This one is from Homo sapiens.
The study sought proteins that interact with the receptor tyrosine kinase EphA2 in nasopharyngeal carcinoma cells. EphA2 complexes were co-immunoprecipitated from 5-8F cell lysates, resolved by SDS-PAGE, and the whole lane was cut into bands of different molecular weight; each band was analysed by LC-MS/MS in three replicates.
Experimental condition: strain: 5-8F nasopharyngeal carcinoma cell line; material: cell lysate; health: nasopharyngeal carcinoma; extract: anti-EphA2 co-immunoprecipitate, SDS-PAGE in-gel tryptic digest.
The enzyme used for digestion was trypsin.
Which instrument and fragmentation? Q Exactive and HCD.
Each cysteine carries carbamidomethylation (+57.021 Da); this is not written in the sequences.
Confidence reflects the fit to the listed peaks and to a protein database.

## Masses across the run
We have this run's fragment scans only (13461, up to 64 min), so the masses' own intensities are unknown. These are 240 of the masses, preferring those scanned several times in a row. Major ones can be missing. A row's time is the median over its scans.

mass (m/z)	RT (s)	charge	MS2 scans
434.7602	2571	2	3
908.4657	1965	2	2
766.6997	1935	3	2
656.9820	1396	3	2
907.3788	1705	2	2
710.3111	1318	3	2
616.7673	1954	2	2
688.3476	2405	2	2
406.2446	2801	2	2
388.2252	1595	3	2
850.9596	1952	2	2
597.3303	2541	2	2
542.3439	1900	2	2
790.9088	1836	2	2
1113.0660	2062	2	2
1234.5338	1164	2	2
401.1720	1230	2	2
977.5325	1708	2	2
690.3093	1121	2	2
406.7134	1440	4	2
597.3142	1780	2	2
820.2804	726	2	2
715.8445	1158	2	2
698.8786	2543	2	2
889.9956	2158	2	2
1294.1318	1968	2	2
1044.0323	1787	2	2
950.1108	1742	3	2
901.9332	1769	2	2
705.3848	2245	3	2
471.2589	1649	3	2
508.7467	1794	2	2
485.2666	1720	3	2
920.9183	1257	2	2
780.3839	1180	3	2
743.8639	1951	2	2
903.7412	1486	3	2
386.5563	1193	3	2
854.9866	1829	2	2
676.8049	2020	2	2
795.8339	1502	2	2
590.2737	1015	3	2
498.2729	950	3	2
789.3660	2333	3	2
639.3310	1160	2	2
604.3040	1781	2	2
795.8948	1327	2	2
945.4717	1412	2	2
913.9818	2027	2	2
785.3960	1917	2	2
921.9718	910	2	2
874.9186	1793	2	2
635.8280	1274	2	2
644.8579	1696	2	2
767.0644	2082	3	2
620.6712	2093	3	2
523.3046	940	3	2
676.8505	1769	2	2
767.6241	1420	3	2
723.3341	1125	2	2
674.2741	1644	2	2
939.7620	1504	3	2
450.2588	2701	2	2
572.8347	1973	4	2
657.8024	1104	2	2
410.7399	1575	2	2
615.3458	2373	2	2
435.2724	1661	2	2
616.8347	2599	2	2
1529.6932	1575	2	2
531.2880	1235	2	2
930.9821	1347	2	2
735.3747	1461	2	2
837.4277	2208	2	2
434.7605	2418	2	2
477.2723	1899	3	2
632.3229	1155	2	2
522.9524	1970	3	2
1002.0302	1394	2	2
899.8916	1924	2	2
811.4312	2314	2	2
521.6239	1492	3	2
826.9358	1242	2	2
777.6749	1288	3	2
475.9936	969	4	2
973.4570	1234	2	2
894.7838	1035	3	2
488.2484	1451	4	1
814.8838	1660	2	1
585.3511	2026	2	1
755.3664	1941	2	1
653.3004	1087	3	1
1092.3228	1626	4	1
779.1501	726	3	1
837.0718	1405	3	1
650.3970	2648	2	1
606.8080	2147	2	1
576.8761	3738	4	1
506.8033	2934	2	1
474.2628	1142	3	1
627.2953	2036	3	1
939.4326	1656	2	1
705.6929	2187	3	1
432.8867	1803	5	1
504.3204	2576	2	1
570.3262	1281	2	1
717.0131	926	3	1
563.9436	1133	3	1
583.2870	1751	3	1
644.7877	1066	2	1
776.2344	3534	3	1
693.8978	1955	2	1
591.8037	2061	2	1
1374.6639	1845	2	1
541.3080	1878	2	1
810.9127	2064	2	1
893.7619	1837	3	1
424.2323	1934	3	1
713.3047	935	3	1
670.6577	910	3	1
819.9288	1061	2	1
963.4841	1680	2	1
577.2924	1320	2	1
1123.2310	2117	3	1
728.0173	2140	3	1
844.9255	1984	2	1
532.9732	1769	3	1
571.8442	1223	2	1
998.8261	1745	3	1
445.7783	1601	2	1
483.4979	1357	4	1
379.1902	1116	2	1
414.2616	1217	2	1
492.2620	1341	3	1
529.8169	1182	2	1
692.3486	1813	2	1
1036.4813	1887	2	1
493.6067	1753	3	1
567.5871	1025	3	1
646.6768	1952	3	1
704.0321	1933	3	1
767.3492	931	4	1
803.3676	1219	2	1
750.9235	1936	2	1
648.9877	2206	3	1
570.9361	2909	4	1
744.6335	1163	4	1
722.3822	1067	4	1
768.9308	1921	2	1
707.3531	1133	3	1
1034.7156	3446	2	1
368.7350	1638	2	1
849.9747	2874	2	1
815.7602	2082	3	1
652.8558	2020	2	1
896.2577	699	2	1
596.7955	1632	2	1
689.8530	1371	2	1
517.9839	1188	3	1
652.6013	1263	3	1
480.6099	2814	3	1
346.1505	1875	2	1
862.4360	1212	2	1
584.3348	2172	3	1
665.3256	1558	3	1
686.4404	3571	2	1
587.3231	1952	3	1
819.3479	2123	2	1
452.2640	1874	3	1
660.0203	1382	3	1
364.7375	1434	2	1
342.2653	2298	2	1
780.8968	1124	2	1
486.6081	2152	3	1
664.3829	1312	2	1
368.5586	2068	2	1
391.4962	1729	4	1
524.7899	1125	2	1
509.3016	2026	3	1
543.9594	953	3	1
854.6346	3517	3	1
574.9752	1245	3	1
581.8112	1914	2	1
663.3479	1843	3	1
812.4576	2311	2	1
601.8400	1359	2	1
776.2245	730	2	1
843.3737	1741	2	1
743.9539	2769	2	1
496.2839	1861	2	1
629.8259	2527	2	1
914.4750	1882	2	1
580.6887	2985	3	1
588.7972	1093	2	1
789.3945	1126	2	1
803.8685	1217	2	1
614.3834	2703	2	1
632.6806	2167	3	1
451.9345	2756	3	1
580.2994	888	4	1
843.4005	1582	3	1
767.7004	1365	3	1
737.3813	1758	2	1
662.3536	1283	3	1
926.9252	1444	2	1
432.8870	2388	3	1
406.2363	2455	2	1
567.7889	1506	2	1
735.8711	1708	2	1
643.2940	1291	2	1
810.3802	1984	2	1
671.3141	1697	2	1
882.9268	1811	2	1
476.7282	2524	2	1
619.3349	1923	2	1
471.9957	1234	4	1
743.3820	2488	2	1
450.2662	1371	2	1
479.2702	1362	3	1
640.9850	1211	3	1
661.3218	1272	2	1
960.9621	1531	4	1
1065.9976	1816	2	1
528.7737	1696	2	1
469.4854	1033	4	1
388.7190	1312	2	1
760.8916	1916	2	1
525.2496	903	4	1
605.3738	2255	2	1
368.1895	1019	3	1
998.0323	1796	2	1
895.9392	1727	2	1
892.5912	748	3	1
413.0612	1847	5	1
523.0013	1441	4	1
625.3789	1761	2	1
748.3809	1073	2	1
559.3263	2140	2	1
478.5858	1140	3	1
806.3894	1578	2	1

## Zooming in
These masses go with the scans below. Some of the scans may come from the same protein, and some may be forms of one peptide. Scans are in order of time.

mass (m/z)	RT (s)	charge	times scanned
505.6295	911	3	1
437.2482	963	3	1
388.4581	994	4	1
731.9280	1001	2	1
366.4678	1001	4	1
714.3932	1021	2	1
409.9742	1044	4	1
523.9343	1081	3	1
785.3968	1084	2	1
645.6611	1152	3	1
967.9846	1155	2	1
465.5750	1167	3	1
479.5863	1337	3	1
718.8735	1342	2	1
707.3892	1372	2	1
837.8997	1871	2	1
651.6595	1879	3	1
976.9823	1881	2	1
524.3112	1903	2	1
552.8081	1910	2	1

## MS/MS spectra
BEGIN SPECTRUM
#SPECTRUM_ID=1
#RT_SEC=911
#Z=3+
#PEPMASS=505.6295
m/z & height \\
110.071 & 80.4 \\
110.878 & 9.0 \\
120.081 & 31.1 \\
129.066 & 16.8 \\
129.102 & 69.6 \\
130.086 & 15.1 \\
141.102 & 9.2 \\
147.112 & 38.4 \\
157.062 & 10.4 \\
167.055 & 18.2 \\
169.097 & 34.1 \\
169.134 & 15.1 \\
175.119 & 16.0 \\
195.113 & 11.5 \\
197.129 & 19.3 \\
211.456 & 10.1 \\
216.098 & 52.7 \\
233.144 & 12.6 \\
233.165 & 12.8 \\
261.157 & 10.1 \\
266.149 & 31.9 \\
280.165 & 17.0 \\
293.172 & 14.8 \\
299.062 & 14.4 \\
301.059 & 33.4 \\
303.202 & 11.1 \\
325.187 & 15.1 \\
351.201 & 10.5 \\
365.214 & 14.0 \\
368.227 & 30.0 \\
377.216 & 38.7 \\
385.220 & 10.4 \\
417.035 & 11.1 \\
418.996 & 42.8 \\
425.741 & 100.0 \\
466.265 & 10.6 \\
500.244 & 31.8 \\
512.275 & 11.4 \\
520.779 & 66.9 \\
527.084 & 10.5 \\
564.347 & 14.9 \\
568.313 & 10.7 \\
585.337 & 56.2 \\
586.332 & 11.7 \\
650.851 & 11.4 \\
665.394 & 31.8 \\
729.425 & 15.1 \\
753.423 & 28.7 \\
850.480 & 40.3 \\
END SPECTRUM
Marked peaks:
y1 +K	147.112
y2 +N	261.157
y3++ +Q	195.113
y5 +PV	585.337
y5++	293.172
y7 +PA	753.423
y7++	377.216
y8 +P	850.480
y8++	425.741
b4	368.227
b5++ +P	233.144
b6 +V	564.347
b7 +T	665.394
y1-H2O	129.102
y1-NH3	130.086
y5-NH3	568.313
b3-NH3	280.165
b4-NH3	351.201
int(PAP)	266.149
int(PVQ)	325.187
int(PAPVT)	466.265
Assignment: KAPAPVTPPAPVQNK (almost certain, 99%)
From: DNA excision repair protein ERCC-6 (ERCC6, Q03468)

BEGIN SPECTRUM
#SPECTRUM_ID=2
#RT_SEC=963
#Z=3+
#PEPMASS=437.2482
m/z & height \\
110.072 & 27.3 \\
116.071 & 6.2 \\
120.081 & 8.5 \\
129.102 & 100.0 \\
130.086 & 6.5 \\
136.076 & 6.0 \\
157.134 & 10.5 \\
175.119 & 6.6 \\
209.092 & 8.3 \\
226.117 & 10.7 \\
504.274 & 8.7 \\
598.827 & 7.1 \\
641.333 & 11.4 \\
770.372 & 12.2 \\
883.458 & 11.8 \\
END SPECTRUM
Marked peaks:
y1 +R	175.119
y4 +ELS	504.274
y5 +H	641.333
y6 +E	770.372
y7 +I	883.458
y10++ +ANK	598.827
a2	157.134
immonium H	110.072
Assignment: LANKIEHELSR (almost certain, 99%)
From: Probable JmjC domain-containing histone demethylation protein 2C (JMJD1C, Q15652)

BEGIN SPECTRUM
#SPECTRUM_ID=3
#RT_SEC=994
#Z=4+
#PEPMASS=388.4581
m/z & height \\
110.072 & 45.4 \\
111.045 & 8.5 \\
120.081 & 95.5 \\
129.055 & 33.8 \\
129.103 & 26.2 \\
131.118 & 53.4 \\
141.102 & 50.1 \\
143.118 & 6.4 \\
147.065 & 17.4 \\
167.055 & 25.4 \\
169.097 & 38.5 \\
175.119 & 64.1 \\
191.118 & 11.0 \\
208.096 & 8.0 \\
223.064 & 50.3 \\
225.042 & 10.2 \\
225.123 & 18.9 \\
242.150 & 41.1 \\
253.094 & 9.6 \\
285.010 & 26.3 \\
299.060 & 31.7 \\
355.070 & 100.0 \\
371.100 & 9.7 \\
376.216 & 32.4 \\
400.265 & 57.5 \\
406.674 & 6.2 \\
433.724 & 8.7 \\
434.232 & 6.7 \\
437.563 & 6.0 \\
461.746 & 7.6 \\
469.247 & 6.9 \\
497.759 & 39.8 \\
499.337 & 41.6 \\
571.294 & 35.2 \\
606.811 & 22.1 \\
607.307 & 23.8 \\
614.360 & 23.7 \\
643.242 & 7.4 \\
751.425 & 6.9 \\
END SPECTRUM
Marked peaks:
y1 +R	175.119
y3 +PK	400.265
y4 +V	499.337
y5 +D	614.360
y6 +H	751.425
y6++	376.216
y7++ +D	433.724
y8++ +A	469.247
y9++ +G	497.759
y10++ +F	571.294
y11++ +A	606.811
b2 +IQ	242.150
b2-NH3	225.123
int(PA-CO)	141.102
int(PA)	169.097
int(DH)	253.094
immonium H	110.072
immonium F	120.081
Assignment: IQPAFGADHDVPKR (almost certain, 99%)
From: DNA excision repair protein ERCC-6 (ERCC6, Q03468)

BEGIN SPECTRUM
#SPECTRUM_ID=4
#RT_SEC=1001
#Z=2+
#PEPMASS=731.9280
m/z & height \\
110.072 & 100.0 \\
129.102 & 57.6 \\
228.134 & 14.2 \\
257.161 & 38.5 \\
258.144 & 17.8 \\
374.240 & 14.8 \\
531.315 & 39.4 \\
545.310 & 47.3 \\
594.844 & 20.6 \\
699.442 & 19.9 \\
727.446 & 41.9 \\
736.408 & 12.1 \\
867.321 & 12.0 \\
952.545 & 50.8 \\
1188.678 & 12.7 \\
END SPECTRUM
Marked peaks:
y3 +VQK	374.240
y6 +PQH	736.408
b7	727.446
b9 +PQ	952.545
b10++ +H	545.310
b11 +V	1188.678
b11++	594.844
y1-H2O	129.102
y2-H2O	257.161
y2-NH3	258.144
int(VQ)	228.134
immonium H	110.072
Assignment: RSTVLGLPQHVQK (highly likely, 90%)
From: NHS-like protein 3 (NHSL3, Q9P206)

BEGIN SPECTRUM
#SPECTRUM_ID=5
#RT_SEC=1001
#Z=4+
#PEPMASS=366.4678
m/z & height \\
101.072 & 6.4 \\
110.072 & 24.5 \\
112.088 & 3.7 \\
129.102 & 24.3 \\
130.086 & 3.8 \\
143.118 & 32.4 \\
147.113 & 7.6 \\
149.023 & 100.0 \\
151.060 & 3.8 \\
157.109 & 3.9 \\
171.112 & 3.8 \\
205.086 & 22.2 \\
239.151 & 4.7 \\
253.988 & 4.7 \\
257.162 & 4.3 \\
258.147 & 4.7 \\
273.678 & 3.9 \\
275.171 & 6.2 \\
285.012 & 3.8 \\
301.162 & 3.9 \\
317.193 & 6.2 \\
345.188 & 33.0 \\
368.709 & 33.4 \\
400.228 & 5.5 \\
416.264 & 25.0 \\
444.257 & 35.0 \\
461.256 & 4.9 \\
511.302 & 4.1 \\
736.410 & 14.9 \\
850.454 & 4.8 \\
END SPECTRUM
Marked peaks:
y1 +K	147.113
y2 +Q	275.171
y4 +HV	511.302
y6 +PQ	736.410
y6++	368.709
b3 +RST	345.188
b4 +V	444.257
y1-H2O	129.102
y1-NH3	130.086
y2-H2O	257.162
y2-NH3	258.147
a3	317.193
a4	416.264
immonium Q	101.072
immonium H	110.072
immonium R-NH3	112.088
Assignment: RSTVLGLPQHVQK (almost certain, 99%)
From: NHS-like protein 3 (NHSL3, Q9P206)

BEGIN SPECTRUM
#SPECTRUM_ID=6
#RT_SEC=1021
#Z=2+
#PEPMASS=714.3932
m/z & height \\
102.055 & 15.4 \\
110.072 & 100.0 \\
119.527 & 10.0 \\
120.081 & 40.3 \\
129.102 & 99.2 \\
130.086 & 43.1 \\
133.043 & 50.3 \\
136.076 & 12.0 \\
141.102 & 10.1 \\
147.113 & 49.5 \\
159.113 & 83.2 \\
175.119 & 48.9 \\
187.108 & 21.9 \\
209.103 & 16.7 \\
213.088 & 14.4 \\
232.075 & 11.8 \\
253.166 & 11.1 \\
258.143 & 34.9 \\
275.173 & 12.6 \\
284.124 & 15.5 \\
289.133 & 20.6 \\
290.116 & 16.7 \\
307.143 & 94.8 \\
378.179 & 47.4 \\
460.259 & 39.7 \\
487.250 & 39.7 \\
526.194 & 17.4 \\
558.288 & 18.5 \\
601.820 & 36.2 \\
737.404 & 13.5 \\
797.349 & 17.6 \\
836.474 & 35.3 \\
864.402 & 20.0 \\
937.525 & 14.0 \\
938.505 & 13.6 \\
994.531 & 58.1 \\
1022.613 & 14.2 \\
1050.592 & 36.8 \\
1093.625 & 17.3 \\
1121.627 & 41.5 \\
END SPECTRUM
Marked peaks:
y1 +K	147.113
y2 +C	307.143
y3 +A	378.179
b7	737.404
b8 +V	836.474
b9 +T	937.525
b10 +L	1050.592
b11 +A	1121.627
y1-H2O	129.102
y1-NH3	130.086
y2-H2O	289.133
y2-NH3	290.116
b2-NH3	253.166
b9-H2O++	460.259
a10	1022.613
immonium C(cam)	133.043
Assignment: IRNPNAAVTLACK (almost certain, 99%)
From: DNA excision repair protein ERCC-6 (ERCC6, Q03468)

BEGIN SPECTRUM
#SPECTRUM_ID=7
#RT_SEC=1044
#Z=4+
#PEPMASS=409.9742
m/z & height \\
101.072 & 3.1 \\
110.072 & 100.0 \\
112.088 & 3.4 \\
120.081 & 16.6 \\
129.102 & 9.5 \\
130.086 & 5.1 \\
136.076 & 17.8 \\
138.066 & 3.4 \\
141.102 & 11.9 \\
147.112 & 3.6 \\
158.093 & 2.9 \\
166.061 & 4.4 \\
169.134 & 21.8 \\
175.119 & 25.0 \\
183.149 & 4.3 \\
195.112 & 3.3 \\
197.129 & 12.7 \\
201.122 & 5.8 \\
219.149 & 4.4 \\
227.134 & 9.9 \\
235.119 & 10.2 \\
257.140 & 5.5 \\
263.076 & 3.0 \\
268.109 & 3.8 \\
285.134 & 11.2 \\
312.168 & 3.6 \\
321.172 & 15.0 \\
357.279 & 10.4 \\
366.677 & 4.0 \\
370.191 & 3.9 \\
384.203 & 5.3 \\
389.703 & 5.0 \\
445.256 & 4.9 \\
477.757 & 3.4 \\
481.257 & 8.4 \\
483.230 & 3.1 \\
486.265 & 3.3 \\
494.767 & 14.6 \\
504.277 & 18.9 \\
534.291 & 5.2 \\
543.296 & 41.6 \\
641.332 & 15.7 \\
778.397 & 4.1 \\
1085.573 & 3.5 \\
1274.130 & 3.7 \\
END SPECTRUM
Marked peaks:
y1 +R	175.119
y4 +SLE	504.277
y5 +H	641.332
y5++	321.172
y6 +H	778.397
y6++	389.703
y8++ +PI	494.767
y9 +P	1085.573
y9++	543.296
y1-NH3	158.093
y4-H2O	486.265
y5-H2O++	312.168
b5-H2O	534.291
a2	141.102
int(PV-CO)	169.134
int(PP)	195.112
int(PV)	197.129
int(SL)	201.122
int(HP)	235.119
int(FH-CO)	257.140
int(FH)	285.134
int(VFH)	384.203
int(HPPI)	445.256
int(PVFH)	481.257
immonium H	110.072
immonium R-NH3	112.088
immonium F	120.081
Assignment: APVFHPPIHHSLER (highly likely, 90%)
From: Probable JmjC domain-containing histone demethylation protein 2C (JMJD1C, Q15652)

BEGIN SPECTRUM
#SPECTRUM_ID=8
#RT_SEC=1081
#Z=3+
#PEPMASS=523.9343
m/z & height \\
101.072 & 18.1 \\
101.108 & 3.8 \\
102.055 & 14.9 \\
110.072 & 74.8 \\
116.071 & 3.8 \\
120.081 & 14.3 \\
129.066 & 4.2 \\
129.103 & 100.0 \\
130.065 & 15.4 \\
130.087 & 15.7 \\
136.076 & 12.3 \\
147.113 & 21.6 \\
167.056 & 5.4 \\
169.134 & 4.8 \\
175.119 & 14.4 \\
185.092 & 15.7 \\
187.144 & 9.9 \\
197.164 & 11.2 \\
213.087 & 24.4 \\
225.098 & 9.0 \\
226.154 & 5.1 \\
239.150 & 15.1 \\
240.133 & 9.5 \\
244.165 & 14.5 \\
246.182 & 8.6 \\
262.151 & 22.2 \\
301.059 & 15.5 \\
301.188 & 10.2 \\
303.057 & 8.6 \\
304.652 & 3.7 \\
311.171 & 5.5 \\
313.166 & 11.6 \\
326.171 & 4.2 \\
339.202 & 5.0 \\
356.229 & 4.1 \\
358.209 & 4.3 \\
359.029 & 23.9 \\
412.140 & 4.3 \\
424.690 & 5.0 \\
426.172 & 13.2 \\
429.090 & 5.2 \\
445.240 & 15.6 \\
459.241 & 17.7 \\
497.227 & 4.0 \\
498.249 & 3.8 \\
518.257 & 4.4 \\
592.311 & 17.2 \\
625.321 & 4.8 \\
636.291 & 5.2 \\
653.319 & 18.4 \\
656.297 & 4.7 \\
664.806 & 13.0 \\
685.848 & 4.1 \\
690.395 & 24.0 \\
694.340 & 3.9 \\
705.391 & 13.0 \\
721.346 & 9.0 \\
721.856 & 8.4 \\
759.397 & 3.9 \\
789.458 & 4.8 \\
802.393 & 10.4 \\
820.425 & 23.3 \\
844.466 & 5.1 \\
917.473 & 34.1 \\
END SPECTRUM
Marked peaks:
y1 +K	147.113
y2 +P	244.165
y3 +G	301.188
y4 +G	358.209
y5 +S	445.240
y6 +F	592.311
y7 +L	705.391
y8 +D	820.425
y9 +P	917.473
y9++	459.241
y12++ +CNH	664.806
y13++ +I	721.346
b5	653.319
y1-H2O	129.103
y1-NH3	130.087
y2-H2O	226.154
y12-NH3++	656.297
b4-H2O	498.249
b5-NH3	636.291
b7-NH3++	424.690
a1	101.108
a5	625.321
p-NH3+++	518.257
int(PD-CO)	185.092
int(PD)	213.087
int(PDL)	326.171
int(CNH)	412.140
immonium H	110.072
immonium F	120.081
Assignment: KICNHPDLFSGGPK (almost certain, 99%)
From: DNA excision repair protein ERCC-6 (ERCC6, Q03468)

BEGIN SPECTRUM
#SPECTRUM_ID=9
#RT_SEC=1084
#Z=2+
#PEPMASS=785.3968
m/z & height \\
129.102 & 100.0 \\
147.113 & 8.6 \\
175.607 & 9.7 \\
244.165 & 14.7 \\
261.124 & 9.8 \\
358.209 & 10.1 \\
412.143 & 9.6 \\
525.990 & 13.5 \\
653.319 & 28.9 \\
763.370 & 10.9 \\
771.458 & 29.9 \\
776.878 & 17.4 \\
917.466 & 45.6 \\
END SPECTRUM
The same neutral mass as scan 8, at another charge and at about the same time. Shared peaks include that scan's b5, y1, y2, y4 and y9.
Marked peaks:
y1 +K	147.113
y2 +P	244.165
y4 +GG	358.209
y9	917.466
b5	653.319
y1-H2O	129.102
p-NH3++	776.878
int(CNH)	412.143
Assignment: KICNHPDLFSGGPK (highly likely, 90%)
From: DNA excision repair protein ERCC-6 (ERCC6, Q03468)

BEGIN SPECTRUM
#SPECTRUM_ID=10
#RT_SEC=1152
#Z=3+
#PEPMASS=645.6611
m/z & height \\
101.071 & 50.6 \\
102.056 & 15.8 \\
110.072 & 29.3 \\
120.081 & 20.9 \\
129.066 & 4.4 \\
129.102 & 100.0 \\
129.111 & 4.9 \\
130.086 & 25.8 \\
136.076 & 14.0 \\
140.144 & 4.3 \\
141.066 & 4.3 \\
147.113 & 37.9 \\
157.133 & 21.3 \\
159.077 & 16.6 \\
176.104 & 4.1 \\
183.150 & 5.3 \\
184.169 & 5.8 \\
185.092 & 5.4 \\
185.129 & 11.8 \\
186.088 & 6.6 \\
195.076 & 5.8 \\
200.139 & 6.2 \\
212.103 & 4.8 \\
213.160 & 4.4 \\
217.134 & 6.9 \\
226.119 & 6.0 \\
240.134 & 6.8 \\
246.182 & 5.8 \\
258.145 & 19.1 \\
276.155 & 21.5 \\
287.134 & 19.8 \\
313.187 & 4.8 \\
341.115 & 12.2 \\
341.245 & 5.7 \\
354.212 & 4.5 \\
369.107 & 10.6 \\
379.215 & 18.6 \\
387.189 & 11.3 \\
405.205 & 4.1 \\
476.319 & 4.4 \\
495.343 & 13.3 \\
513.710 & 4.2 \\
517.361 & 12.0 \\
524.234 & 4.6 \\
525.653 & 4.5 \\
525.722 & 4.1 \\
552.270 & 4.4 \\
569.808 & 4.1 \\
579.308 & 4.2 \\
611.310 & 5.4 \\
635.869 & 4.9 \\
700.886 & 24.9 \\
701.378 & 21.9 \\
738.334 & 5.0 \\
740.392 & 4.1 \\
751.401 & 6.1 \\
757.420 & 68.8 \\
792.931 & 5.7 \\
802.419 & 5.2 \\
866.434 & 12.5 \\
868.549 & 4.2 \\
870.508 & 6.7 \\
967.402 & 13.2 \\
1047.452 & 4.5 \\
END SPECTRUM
Marked peaks:
y1 +K	147.113
y2 +E	276.155
y6	757.420
y6++	379.215
y7 +I	870.508
y12++	700.886
y13++ +T	751.401
b2 +TG	159.077
b3 +Q	287.134
y1-H2O	129.102
y1-NH3	130.086
y2-H2O	258.145
y3-NH3	387.189
y6-NH3	740.392
y10-H2O++	569.808
b2-H2O	141.066
b10-H2O	1047.452
int(PQK)	354.212
immonium Q	101.071
immonium E	102.056
immonium F	120.081
Assignment: TGQM(+15.99)TPFGTQIPQKQEK (almost certain, 99%)
From: DNA excision repair protein ERCC-6 (ERCC6, Q03468)

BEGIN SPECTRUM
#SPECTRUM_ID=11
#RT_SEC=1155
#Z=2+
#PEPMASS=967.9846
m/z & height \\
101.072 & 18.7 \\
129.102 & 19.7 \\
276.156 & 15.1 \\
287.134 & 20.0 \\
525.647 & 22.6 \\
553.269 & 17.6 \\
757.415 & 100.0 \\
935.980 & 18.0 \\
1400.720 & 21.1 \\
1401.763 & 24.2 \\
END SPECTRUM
Same neutral mass as scan 10, at another charge and at about the same time. Shared peaks include scan 10's b3, y2 and y6.
Marked peaks:
y2 +EK	276.156
y6	757.415
b3 +TGQ	287.134
y1-H2O	129.102
immonium Q	101.072
Assignment: TGQM(+15.99)TPFGTQIPQKQEK (about even, 60%) / anything else (about even, 40%)
From: DNA excision repair protein ERCC-6 (ERCC6, Q03468), if the peptide is right

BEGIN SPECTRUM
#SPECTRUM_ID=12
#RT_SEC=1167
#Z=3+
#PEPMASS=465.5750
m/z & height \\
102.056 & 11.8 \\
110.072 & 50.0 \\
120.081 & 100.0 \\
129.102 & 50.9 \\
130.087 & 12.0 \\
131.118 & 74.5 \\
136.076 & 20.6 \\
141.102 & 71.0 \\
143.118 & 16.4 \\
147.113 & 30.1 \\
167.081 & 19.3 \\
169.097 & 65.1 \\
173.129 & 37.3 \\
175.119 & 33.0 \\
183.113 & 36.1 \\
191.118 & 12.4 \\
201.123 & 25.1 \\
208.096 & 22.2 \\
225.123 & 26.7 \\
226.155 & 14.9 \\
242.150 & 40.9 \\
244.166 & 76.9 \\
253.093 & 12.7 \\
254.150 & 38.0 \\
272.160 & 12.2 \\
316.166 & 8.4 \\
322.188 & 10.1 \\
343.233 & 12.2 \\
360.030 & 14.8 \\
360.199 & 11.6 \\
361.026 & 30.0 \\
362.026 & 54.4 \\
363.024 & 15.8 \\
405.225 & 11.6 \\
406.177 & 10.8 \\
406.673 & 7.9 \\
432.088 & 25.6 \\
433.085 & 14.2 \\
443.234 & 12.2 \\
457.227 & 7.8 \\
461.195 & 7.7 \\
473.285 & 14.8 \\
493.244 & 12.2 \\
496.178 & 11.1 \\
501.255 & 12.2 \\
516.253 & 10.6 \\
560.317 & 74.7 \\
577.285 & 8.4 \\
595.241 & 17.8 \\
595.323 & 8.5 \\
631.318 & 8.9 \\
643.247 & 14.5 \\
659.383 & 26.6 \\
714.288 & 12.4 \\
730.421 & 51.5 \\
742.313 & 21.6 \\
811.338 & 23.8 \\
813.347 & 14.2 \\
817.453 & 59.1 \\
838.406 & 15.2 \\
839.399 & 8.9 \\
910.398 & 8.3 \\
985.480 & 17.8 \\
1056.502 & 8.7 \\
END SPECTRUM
Compared with scan 3, this peptide measures about 156.10 Da lighter. Shared peaks include that scan's b2. Moved by the same mass, divided by the ion's charge: scan 3's y3 to 244.166 (y2 here), y4 to 343.233 (y3 here), y6 to 595.323 (y5 here), y10++ to 493.244 (y9++ here).
Marked peaks:
y1 +K	147.113
y2 +P	244.166
y3 +V	343.233
y5 +HD	595.323
y8 +GAD	838.406
y9 +F	985.480
y9++	493.244
y10 +A	1056.502
y11++ +P	577.285
b2 +IQ	242.150
y1-H2O	129.102
y1-NH3	130.087
y2-H2O	226.155
b2-NH3	225.123
int(PAF)	316.166
immonium H	110.072
immonium F	120.081
Assignment: IQPAFGADHDVPK (almost certain, 99%)
From: DNA excision repair protein ERCC-6 (ERCC6, Q03468)

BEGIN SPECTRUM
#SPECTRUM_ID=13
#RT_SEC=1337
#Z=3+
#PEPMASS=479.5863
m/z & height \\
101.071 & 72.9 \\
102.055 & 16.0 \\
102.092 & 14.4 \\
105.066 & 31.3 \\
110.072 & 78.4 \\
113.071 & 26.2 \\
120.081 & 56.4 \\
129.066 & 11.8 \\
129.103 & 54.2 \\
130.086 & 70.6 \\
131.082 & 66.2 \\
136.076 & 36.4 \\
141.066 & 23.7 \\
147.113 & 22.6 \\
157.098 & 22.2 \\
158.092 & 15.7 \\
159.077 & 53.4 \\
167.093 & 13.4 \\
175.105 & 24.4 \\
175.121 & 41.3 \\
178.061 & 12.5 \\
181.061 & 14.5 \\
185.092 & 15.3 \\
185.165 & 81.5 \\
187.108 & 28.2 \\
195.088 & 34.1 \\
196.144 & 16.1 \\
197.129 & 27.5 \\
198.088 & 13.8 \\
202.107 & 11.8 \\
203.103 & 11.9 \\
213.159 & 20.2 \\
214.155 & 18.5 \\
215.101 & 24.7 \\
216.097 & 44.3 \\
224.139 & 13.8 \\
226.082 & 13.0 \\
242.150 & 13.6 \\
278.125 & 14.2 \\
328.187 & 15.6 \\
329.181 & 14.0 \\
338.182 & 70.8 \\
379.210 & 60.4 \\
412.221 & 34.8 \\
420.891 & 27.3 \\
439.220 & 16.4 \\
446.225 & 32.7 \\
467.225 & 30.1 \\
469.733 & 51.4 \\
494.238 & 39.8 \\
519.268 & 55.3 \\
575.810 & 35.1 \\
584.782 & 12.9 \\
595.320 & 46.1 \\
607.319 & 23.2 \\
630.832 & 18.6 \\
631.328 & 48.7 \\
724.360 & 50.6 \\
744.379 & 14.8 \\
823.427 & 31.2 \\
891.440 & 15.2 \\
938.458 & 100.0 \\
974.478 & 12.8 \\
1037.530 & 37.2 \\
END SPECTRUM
Marked peaks:
y1 +R	175.121
y2 +Y	338.182
y3 +E	467.225
y4 +K	595.320
y5 +E	724.360
y6 +V	823.427
y6++	412.221
y7 +D	938.458
y7++	469.733
y8 +V	1037.530
y8++	519.268
y9++ +L	575.810
b2 +AS	159.077
y1-NH3	158.092
y10-H2O++	630.832
y10-NH3++	631.328
b2-H2O	141.066
a2	131.082
int(LV-CO)	185.165
int(VD-CO)	187.108
int(SQ-H2O)	198.088
int(LV)	213.159
int(QL-CO)	214.155
int(VD)	215.101
int(SQ)	216.097
int(QL)	242.150
int(LVD)	328.187
int(SQL)	329.181
immonium Q	101.071
immonium E	102.055
immonium Y	136.076
Assignment: ASQLVDVEKEYR (almost certain, 99%)
From: DNA excision repair protein ERCC-6 (ERCC6, Q03468)

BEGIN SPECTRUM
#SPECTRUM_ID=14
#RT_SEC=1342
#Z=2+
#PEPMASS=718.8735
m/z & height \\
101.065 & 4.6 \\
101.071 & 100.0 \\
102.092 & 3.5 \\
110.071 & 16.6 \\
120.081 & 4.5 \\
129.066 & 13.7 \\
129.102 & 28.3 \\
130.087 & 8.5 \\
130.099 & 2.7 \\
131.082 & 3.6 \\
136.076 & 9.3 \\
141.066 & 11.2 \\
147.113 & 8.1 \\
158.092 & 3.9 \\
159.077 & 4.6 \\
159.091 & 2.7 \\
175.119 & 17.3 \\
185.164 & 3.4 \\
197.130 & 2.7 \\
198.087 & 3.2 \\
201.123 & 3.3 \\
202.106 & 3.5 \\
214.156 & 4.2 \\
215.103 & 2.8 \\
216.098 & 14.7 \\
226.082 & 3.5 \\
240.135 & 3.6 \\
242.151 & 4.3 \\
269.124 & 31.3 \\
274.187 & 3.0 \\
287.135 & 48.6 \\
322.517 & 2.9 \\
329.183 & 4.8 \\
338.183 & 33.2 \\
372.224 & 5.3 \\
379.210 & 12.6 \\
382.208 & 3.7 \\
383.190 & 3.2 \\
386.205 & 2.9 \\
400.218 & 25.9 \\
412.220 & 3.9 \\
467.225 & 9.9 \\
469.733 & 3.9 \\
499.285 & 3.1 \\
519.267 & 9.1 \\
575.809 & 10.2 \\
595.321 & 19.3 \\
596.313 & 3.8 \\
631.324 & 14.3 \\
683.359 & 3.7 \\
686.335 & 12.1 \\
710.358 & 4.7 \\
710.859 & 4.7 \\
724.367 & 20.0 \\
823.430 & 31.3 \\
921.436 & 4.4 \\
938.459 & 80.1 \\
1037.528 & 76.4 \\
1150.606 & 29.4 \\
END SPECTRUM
Same neutral mass as scan 13, in a different charge state and at about the same time. Recurring here: that scan's y5, y6, y6++, y7, y7++, y8, y8++ and y9++.
Marked peaks:
y1 +R	175.119
y2 +Y	338.183
y3 +E	467.225
y4 +K	595.321
y5 +E	724.367
y6 +V	823.430
y6++	412.220
y7 +D	938.459
y7++	469.733
y8 +V	1037.528
y8++	519.267
y9 +L	1150.606
y9++	575.809
y11++ +SQ	683.359
b2 +AS	159.077
b3 +Q	287.135
b4 +L	400.218
b5 +V	499.285
y1-NH3	158.092
y7-NH3	921.436
y10-NH3++	631.324
b2-H2O	141.066
b3-H2O	269.124
b4-H2O	382.208
b4-NH3	383.190
a2	131.082
a4	372.224
p-NH3++	710.358
int(SQ-H2O)	198.087
int(QL-CO)	214.156
int(VD)	215.103
int(SQ)	216.098
int(QL)	242.151
int(SQL)	329.183
immonium Q	101.071
immonium Y	136.076
p-NH3++ isotope	710.859
Assignment: ASQLVDVEKEYR (almost certain, 99%)
From: DNA excision repair protein ERCC-6 (ERCC6, Q03468)

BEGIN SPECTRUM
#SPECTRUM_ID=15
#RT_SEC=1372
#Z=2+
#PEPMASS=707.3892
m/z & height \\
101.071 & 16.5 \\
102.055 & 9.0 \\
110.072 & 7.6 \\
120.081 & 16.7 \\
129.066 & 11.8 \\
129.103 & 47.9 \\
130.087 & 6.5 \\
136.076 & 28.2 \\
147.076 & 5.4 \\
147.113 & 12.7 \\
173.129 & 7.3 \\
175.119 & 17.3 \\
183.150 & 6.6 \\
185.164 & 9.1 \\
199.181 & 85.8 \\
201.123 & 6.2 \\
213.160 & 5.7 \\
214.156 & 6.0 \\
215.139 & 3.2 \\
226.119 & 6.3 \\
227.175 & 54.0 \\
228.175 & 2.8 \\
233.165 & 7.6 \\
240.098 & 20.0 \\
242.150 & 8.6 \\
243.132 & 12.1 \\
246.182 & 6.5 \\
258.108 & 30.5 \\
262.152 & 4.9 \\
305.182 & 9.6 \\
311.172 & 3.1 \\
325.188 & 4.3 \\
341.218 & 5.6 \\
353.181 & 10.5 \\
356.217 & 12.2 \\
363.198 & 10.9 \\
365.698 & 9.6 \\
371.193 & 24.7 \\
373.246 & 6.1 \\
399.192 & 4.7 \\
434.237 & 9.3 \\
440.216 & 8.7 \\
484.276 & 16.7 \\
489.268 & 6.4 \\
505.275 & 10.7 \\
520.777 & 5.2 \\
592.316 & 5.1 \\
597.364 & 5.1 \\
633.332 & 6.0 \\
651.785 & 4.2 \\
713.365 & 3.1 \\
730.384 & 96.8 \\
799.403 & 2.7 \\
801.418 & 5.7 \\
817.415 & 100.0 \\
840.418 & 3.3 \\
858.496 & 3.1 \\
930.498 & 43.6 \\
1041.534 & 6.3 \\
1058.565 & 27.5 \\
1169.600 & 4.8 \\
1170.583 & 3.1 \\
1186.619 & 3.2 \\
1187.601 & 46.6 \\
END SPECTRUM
Marked peaks:
y1 +R	175.119
y2 +S	262.152
y3 +T	363.198
y4 +A	434.237
y5 +A	505.275
y6 +Q	633.332
y7 +P	730.384
y7++	365.698
y8 +S	817.415
y9 +L	930.498
y10 +Q	1058.565
y11 +E	1187.601
b2 +II	227.175
b3 +E	356.217
b4 +Q	484.276
b5 +L	597.364
y7-NH3	713.365
y8-H2O	799.403
y10-NH3	1041.534
y10-H2O++	520.777
y11-H2O	1169.600
y11-NH3	1170.583
a2	199.181
int(LS-CO)	173.129
int(LS)	201.123
int(QL-CO)	214.156
int(IE-CO)	215.139
int(PQ)	226.119
int(EQ-H2O)	240.098
int(QL)	242.150
int(IE)	243.132
int(EQ)	258.108
int(IEQ-H2O)	353.181
int(IEQ)	371.193
immonium Q	101.071
immonium E	102.055
Assignment: IIEQLSPQAATSR (almost certain, 99%)
From: DNA excision repair protein ERCC-6 (ERCC6, Q03468)

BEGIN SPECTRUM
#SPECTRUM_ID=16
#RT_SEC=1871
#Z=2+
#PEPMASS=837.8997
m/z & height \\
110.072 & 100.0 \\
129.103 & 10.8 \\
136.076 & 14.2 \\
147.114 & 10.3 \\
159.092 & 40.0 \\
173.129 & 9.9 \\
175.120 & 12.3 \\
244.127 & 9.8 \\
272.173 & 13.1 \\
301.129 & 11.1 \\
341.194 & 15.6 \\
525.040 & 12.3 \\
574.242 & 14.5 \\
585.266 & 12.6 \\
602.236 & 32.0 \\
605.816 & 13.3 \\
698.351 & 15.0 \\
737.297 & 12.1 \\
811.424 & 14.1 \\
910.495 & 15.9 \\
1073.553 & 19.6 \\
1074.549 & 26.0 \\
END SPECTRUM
Marked peaks:
y1 +K	147.114
y3 +GH	341.194
y5 +DE	585.266
y6 +L	698.351
y7 +I	811.424
y8 +V	910.495
y9 +Y	1073.553
y10++ +H	605.816
b4	602.236
y1-H2O	129.103
a4	574.242
int(HY)	301.129
immonium H	110.072
immonium Y	136.076
immonium W	159.092
y9 isotope	1074.549
Assignment: YDWHYVILDEGHK (almost certain, 99%)
From: DNA excision repair protein ERCC-6 (ERCC6, Q03468)

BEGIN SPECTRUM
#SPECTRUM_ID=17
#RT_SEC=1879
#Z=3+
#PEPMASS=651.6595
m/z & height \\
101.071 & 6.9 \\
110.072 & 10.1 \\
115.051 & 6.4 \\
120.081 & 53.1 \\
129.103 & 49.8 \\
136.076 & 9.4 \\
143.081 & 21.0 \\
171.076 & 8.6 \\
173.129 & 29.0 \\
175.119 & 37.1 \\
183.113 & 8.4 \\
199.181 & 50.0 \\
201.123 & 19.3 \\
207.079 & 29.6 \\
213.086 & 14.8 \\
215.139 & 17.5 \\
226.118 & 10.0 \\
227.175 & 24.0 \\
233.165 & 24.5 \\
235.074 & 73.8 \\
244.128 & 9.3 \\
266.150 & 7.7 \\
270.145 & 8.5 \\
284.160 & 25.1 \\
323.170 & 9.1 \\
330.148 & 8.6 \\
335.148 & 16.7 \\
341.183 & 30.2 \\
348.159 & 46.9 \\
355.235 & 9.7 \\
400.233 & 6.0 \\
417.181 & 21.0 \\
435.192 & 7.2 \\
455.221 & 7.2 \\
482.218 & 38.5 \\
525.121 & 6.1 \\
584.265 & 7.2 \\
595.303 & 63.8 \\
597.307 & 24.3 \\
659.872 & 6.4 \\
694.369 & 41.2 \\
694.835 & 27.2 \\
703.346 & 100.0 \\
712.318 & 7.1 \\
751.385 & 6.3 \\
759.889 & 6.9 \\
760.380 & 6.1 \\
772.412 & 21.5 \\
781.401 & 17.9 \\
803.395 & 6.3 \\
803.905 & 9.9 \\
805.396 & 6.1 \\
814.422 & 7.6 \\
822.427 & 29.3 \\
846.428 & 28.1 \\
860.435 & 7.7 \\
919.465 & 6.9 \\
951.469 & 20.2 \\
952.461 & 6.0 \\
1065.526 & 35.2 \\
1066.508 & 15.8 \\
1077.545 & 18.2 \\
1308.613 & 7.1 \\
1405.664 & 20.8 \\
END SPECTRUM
Marked peaks:
y1 +R	175.119
y2 +C	335.148
y3 +F	482.218
y4 +L	595.303
y5 +V	694.369
y6 +Q	822.427
y7 +E	951.469
y8 +N	1065.526
y9++ +K	597.307
y10 +D	1308.613
y11 +P	1405.664
y11++	703.346
y12++ +L	759.889
y13++ +S	803.395
b2 +M(+15.99)S	235.074
b3 +L	348.159
b4 +S	435.192
y6-NH3	805.396
y11-NH3++	694.835
y12-NH3++	751.385
b2-CH4SO	171.076
b3-CH4SO	284.160
b3-H2O	330.148
b4-H2O	417.181
a2	207.079
int(SL-CO)	173.129
int(SL-H2O)	183.113
int(SL)	201.123
int(PD)	213.086
int(DK)	244.128
int(PDK)	341.183
int(PDKN)	455.221
int(PDKNE)	584.265
immonium Q	101.071
immonium F	120.081
Assignment: M(+15.99)SLSLPDKNEQVLFCR (almost certain, 99%)
From: DNA excision repair protein ERCC-6 (ERCC6, Q03468)

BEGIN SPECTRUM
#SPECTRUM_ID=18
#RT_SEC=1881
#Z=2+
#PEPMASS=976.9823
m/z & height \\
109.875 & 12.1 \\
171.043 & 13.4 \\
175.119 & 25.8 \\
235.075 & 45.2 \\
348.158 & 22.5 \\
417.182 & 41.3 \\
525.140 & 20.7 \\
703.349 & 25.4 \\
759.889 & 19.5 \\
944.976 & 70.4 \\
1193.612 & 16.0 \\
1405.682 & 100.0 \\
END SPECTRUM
Same neutral mass as scan 17, at another charge and at about the same time. Shared peaks include scan 17's b2, b3, y1, y11, y11++ and y12++.
Marked peaks:
y1 +R	175.119
y9	1193.612
y11 +PD	1405.682
y11++	703.349
y12++ +L	759.889
b2 +M(+15.99)S	235.075
b3 +L	348.158
b4-H2O	417.182
p-CH4SO++	944.976
Assignment: M(+15.99)SLSLPDKNEQVLFCR (highly likely, 90%)
From: DNA excision repair protein ERCC-6 (ERCC6, Q03468)

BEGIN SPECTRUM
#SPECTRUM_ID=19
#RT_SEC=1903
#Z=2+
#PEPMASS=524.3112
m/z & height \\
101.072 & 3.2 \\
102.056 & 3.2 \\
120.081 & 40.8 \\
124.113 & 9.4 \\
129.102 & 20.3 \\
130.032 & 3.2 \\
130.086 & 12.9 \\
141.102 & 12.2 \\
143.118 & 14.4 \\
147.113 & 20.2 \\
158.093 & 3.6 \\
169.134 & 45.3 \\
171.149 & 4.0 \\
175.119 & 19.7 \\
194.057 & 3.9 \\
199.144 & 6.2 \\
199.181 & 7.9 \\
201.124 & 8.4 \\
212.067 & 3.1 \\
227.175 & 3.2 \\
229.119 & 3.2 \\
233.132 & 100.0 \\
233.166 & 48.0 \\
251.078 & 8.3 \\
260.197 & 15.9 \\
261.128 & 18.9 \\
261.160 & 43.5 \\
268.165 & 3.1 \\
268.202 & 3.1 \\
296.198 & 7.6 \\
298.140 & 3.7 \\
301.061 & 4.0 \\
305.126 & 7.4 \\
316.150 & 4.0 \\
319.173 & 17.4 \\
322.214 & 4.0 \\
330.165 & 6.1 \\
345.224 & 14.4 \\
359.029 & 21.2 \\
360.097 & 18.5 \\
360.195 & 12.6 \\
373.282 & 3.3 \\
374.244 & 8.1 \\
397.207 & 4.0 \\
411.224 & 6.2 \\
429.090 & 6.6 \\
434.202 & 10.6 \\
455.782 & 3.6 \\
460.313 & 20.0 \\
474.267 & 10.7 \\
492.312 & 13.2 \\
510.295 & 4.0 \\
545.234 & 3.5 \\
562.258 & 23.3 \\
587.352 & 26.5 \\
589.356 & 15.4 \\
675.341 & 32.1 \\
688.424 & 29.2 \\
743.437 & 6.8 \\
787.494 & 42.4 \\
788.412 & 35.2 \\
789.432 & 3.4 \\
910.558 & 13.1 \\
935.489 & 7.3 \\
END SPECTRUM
Marked peaks:
y1 +K	147.113
y2 +L	260.197
y3 +L	373.282
y4 +S	460.313
y5 +E	589.356
y6 +V	688.424
y7 +V	787.494
b2 +M(+15.99)I	261.128
b3 +V	360.195
b6 +VES	675.341
y1-H2O	129.102
y1-NH3	130.086
b3-CH4SO	296.198
a2	233.132
p-CH4SO++	492.312
int(VES-H2O)	298.140
int(VES)	316.150
int(ESL)	330.165
immonium E	102.056
Assignment: M(+15.99)IVVESLLK (almost certain, 99%)
From: DNA excision repair protein ERCC-6 (ERCC6, Q03468)

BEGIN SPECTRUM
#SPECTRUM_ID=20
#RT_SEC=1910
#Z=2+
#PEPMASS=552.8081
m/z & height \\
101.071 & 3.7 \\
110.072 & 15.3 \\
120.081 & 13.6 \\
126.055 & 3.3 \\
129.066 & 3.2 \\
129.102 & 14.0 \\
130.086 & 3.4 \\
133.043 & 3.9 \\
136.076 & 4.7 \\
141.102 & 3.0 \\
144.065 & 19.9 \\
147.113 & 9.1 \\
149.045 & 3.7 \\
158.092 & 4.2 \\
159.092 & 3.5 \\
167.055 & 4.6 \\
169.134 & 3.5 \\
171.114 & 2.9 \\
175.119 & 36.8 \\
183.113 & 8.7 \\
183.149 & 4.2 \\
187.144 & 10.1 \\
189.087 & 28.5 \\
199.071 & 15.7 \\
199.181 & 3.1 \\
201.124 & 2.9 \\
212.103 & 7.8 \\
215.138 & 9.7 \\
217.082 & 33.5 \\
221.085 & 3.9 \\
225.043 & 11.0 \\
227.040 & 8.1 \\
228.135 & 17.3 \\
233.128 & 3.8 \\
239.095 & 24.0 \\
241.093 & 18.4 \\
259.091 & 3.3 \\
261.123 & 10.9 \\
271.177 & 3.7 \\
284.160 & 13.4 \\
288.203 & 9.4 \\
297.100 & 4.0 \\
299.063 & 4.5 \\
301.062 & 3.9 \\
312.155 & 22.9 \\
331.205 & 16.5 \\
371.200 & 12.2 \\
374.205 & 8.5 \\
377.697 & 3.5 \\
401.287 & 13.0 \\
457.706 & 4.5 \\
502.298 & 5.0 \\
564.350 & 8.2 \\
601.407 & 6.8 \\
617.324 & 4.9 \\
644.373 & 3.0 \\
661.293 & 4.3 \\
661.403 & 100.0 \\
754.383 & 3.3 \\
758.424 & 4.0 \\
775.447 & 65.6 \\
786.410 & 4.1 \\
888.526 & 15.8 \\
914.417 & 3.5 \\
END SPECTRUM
Marked peaks:
y1 +R	175.119
y2 +L	288.203
y3 +L	401.287
y4 +Y	564.350
y5 +P	661.403
y5++	331.205
y6 +N	775.447
y7 +I	888.526
b2 +DT	217.082
y1-NH3	158.092
y2-NH3	271.177
y5-NH3	644.373
y6-NH3	758.424
b2-H2O	199.071
b3-H2O	312.155
a2	189.087
int(TI-CO)	187.144
int(NP)	212.103
int(TI)	215.138
int(IN)	228.135
int(PY-CO)	233.128
int(PY)	261.123
int(PYL)	374.205
immonium Y	136.076
Assignment: DTINPYLLR (almost certain, 99%)
From: DNA excision repair protein ERCC-6 (ERCC6, Q03468)

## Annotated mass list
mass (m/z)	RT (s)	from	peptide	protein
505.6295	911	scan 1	KAPAPVTPPAPVQNK	ERCC6
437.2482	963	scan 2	LANKIEHELSR	JMJD1C
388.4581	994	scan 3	IQPAFGADHDVPKR	ERCC6
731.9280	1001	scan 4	RSTVLGLPQHVQK	NHSL3
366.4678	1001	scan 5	RSTVLGLPQHVQK	NHSL3
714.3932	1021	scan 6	IRNPNAAVTLACK	ERCC6
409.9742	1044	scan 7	APVFHPPIHHSLER	JMJD1C
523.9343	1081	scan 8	KICNHPDLFSGGPK	ERCC6
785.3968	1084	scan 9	KICNHPDLFSGGPK	ERCC6
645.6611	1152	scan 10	TGQM(+15.99)TPFGTQIPQKQEK	ERCC6
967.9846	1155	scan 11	TGQM(+15.99)TPFGTQIPQKQEK (uncertain)	ERCC6, if the peptide is right
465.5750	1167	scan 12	IQPAFGADHDVPK	ERCC6
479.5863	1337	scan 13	ASQLVDVEKEYR	ERCC6
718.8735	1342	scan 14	ASQLVDVEKEYR	ERCC6
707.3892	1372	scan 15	IIEQLSPQAATSR	ERCC6
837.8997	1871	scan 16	YDWHYVILDEGHK	ERCC6
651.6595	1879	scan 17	M(+15.99)SLSLPDKNEQVLFCR	ERCC6
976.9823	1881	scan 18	M(+15.99)SLSLPDKNEQVLFCR	ERCC6
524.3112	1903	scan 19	M(+15.99)IVVESLLK	ERCC6
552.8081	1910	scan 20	DTINPYLLR	ERCC6

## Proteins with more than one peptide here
- Scans 1, 3, 6, 8, 9, 10, 12, 13, 14, 15, 16, 17, 18, 19 and 20: 12 peptides of DNA excision repair protein ERCC-6 (ERCC6, Q03468). These scans cover residues 123-134, 153-165, 242-258, 297-311, 638-663, 736-744, 752-767, 804-817, 841-849 and 1040-1053 of its 1493 residues. Scan 11 may belong here too.
- Scans 2 and 7: 2 peptides of Probable JmjC domain-containing histone demethylation protein 2C (JMJD1C, Q15652). These scans cover residues 673-683 and 1206-1219 of its 2540 residues.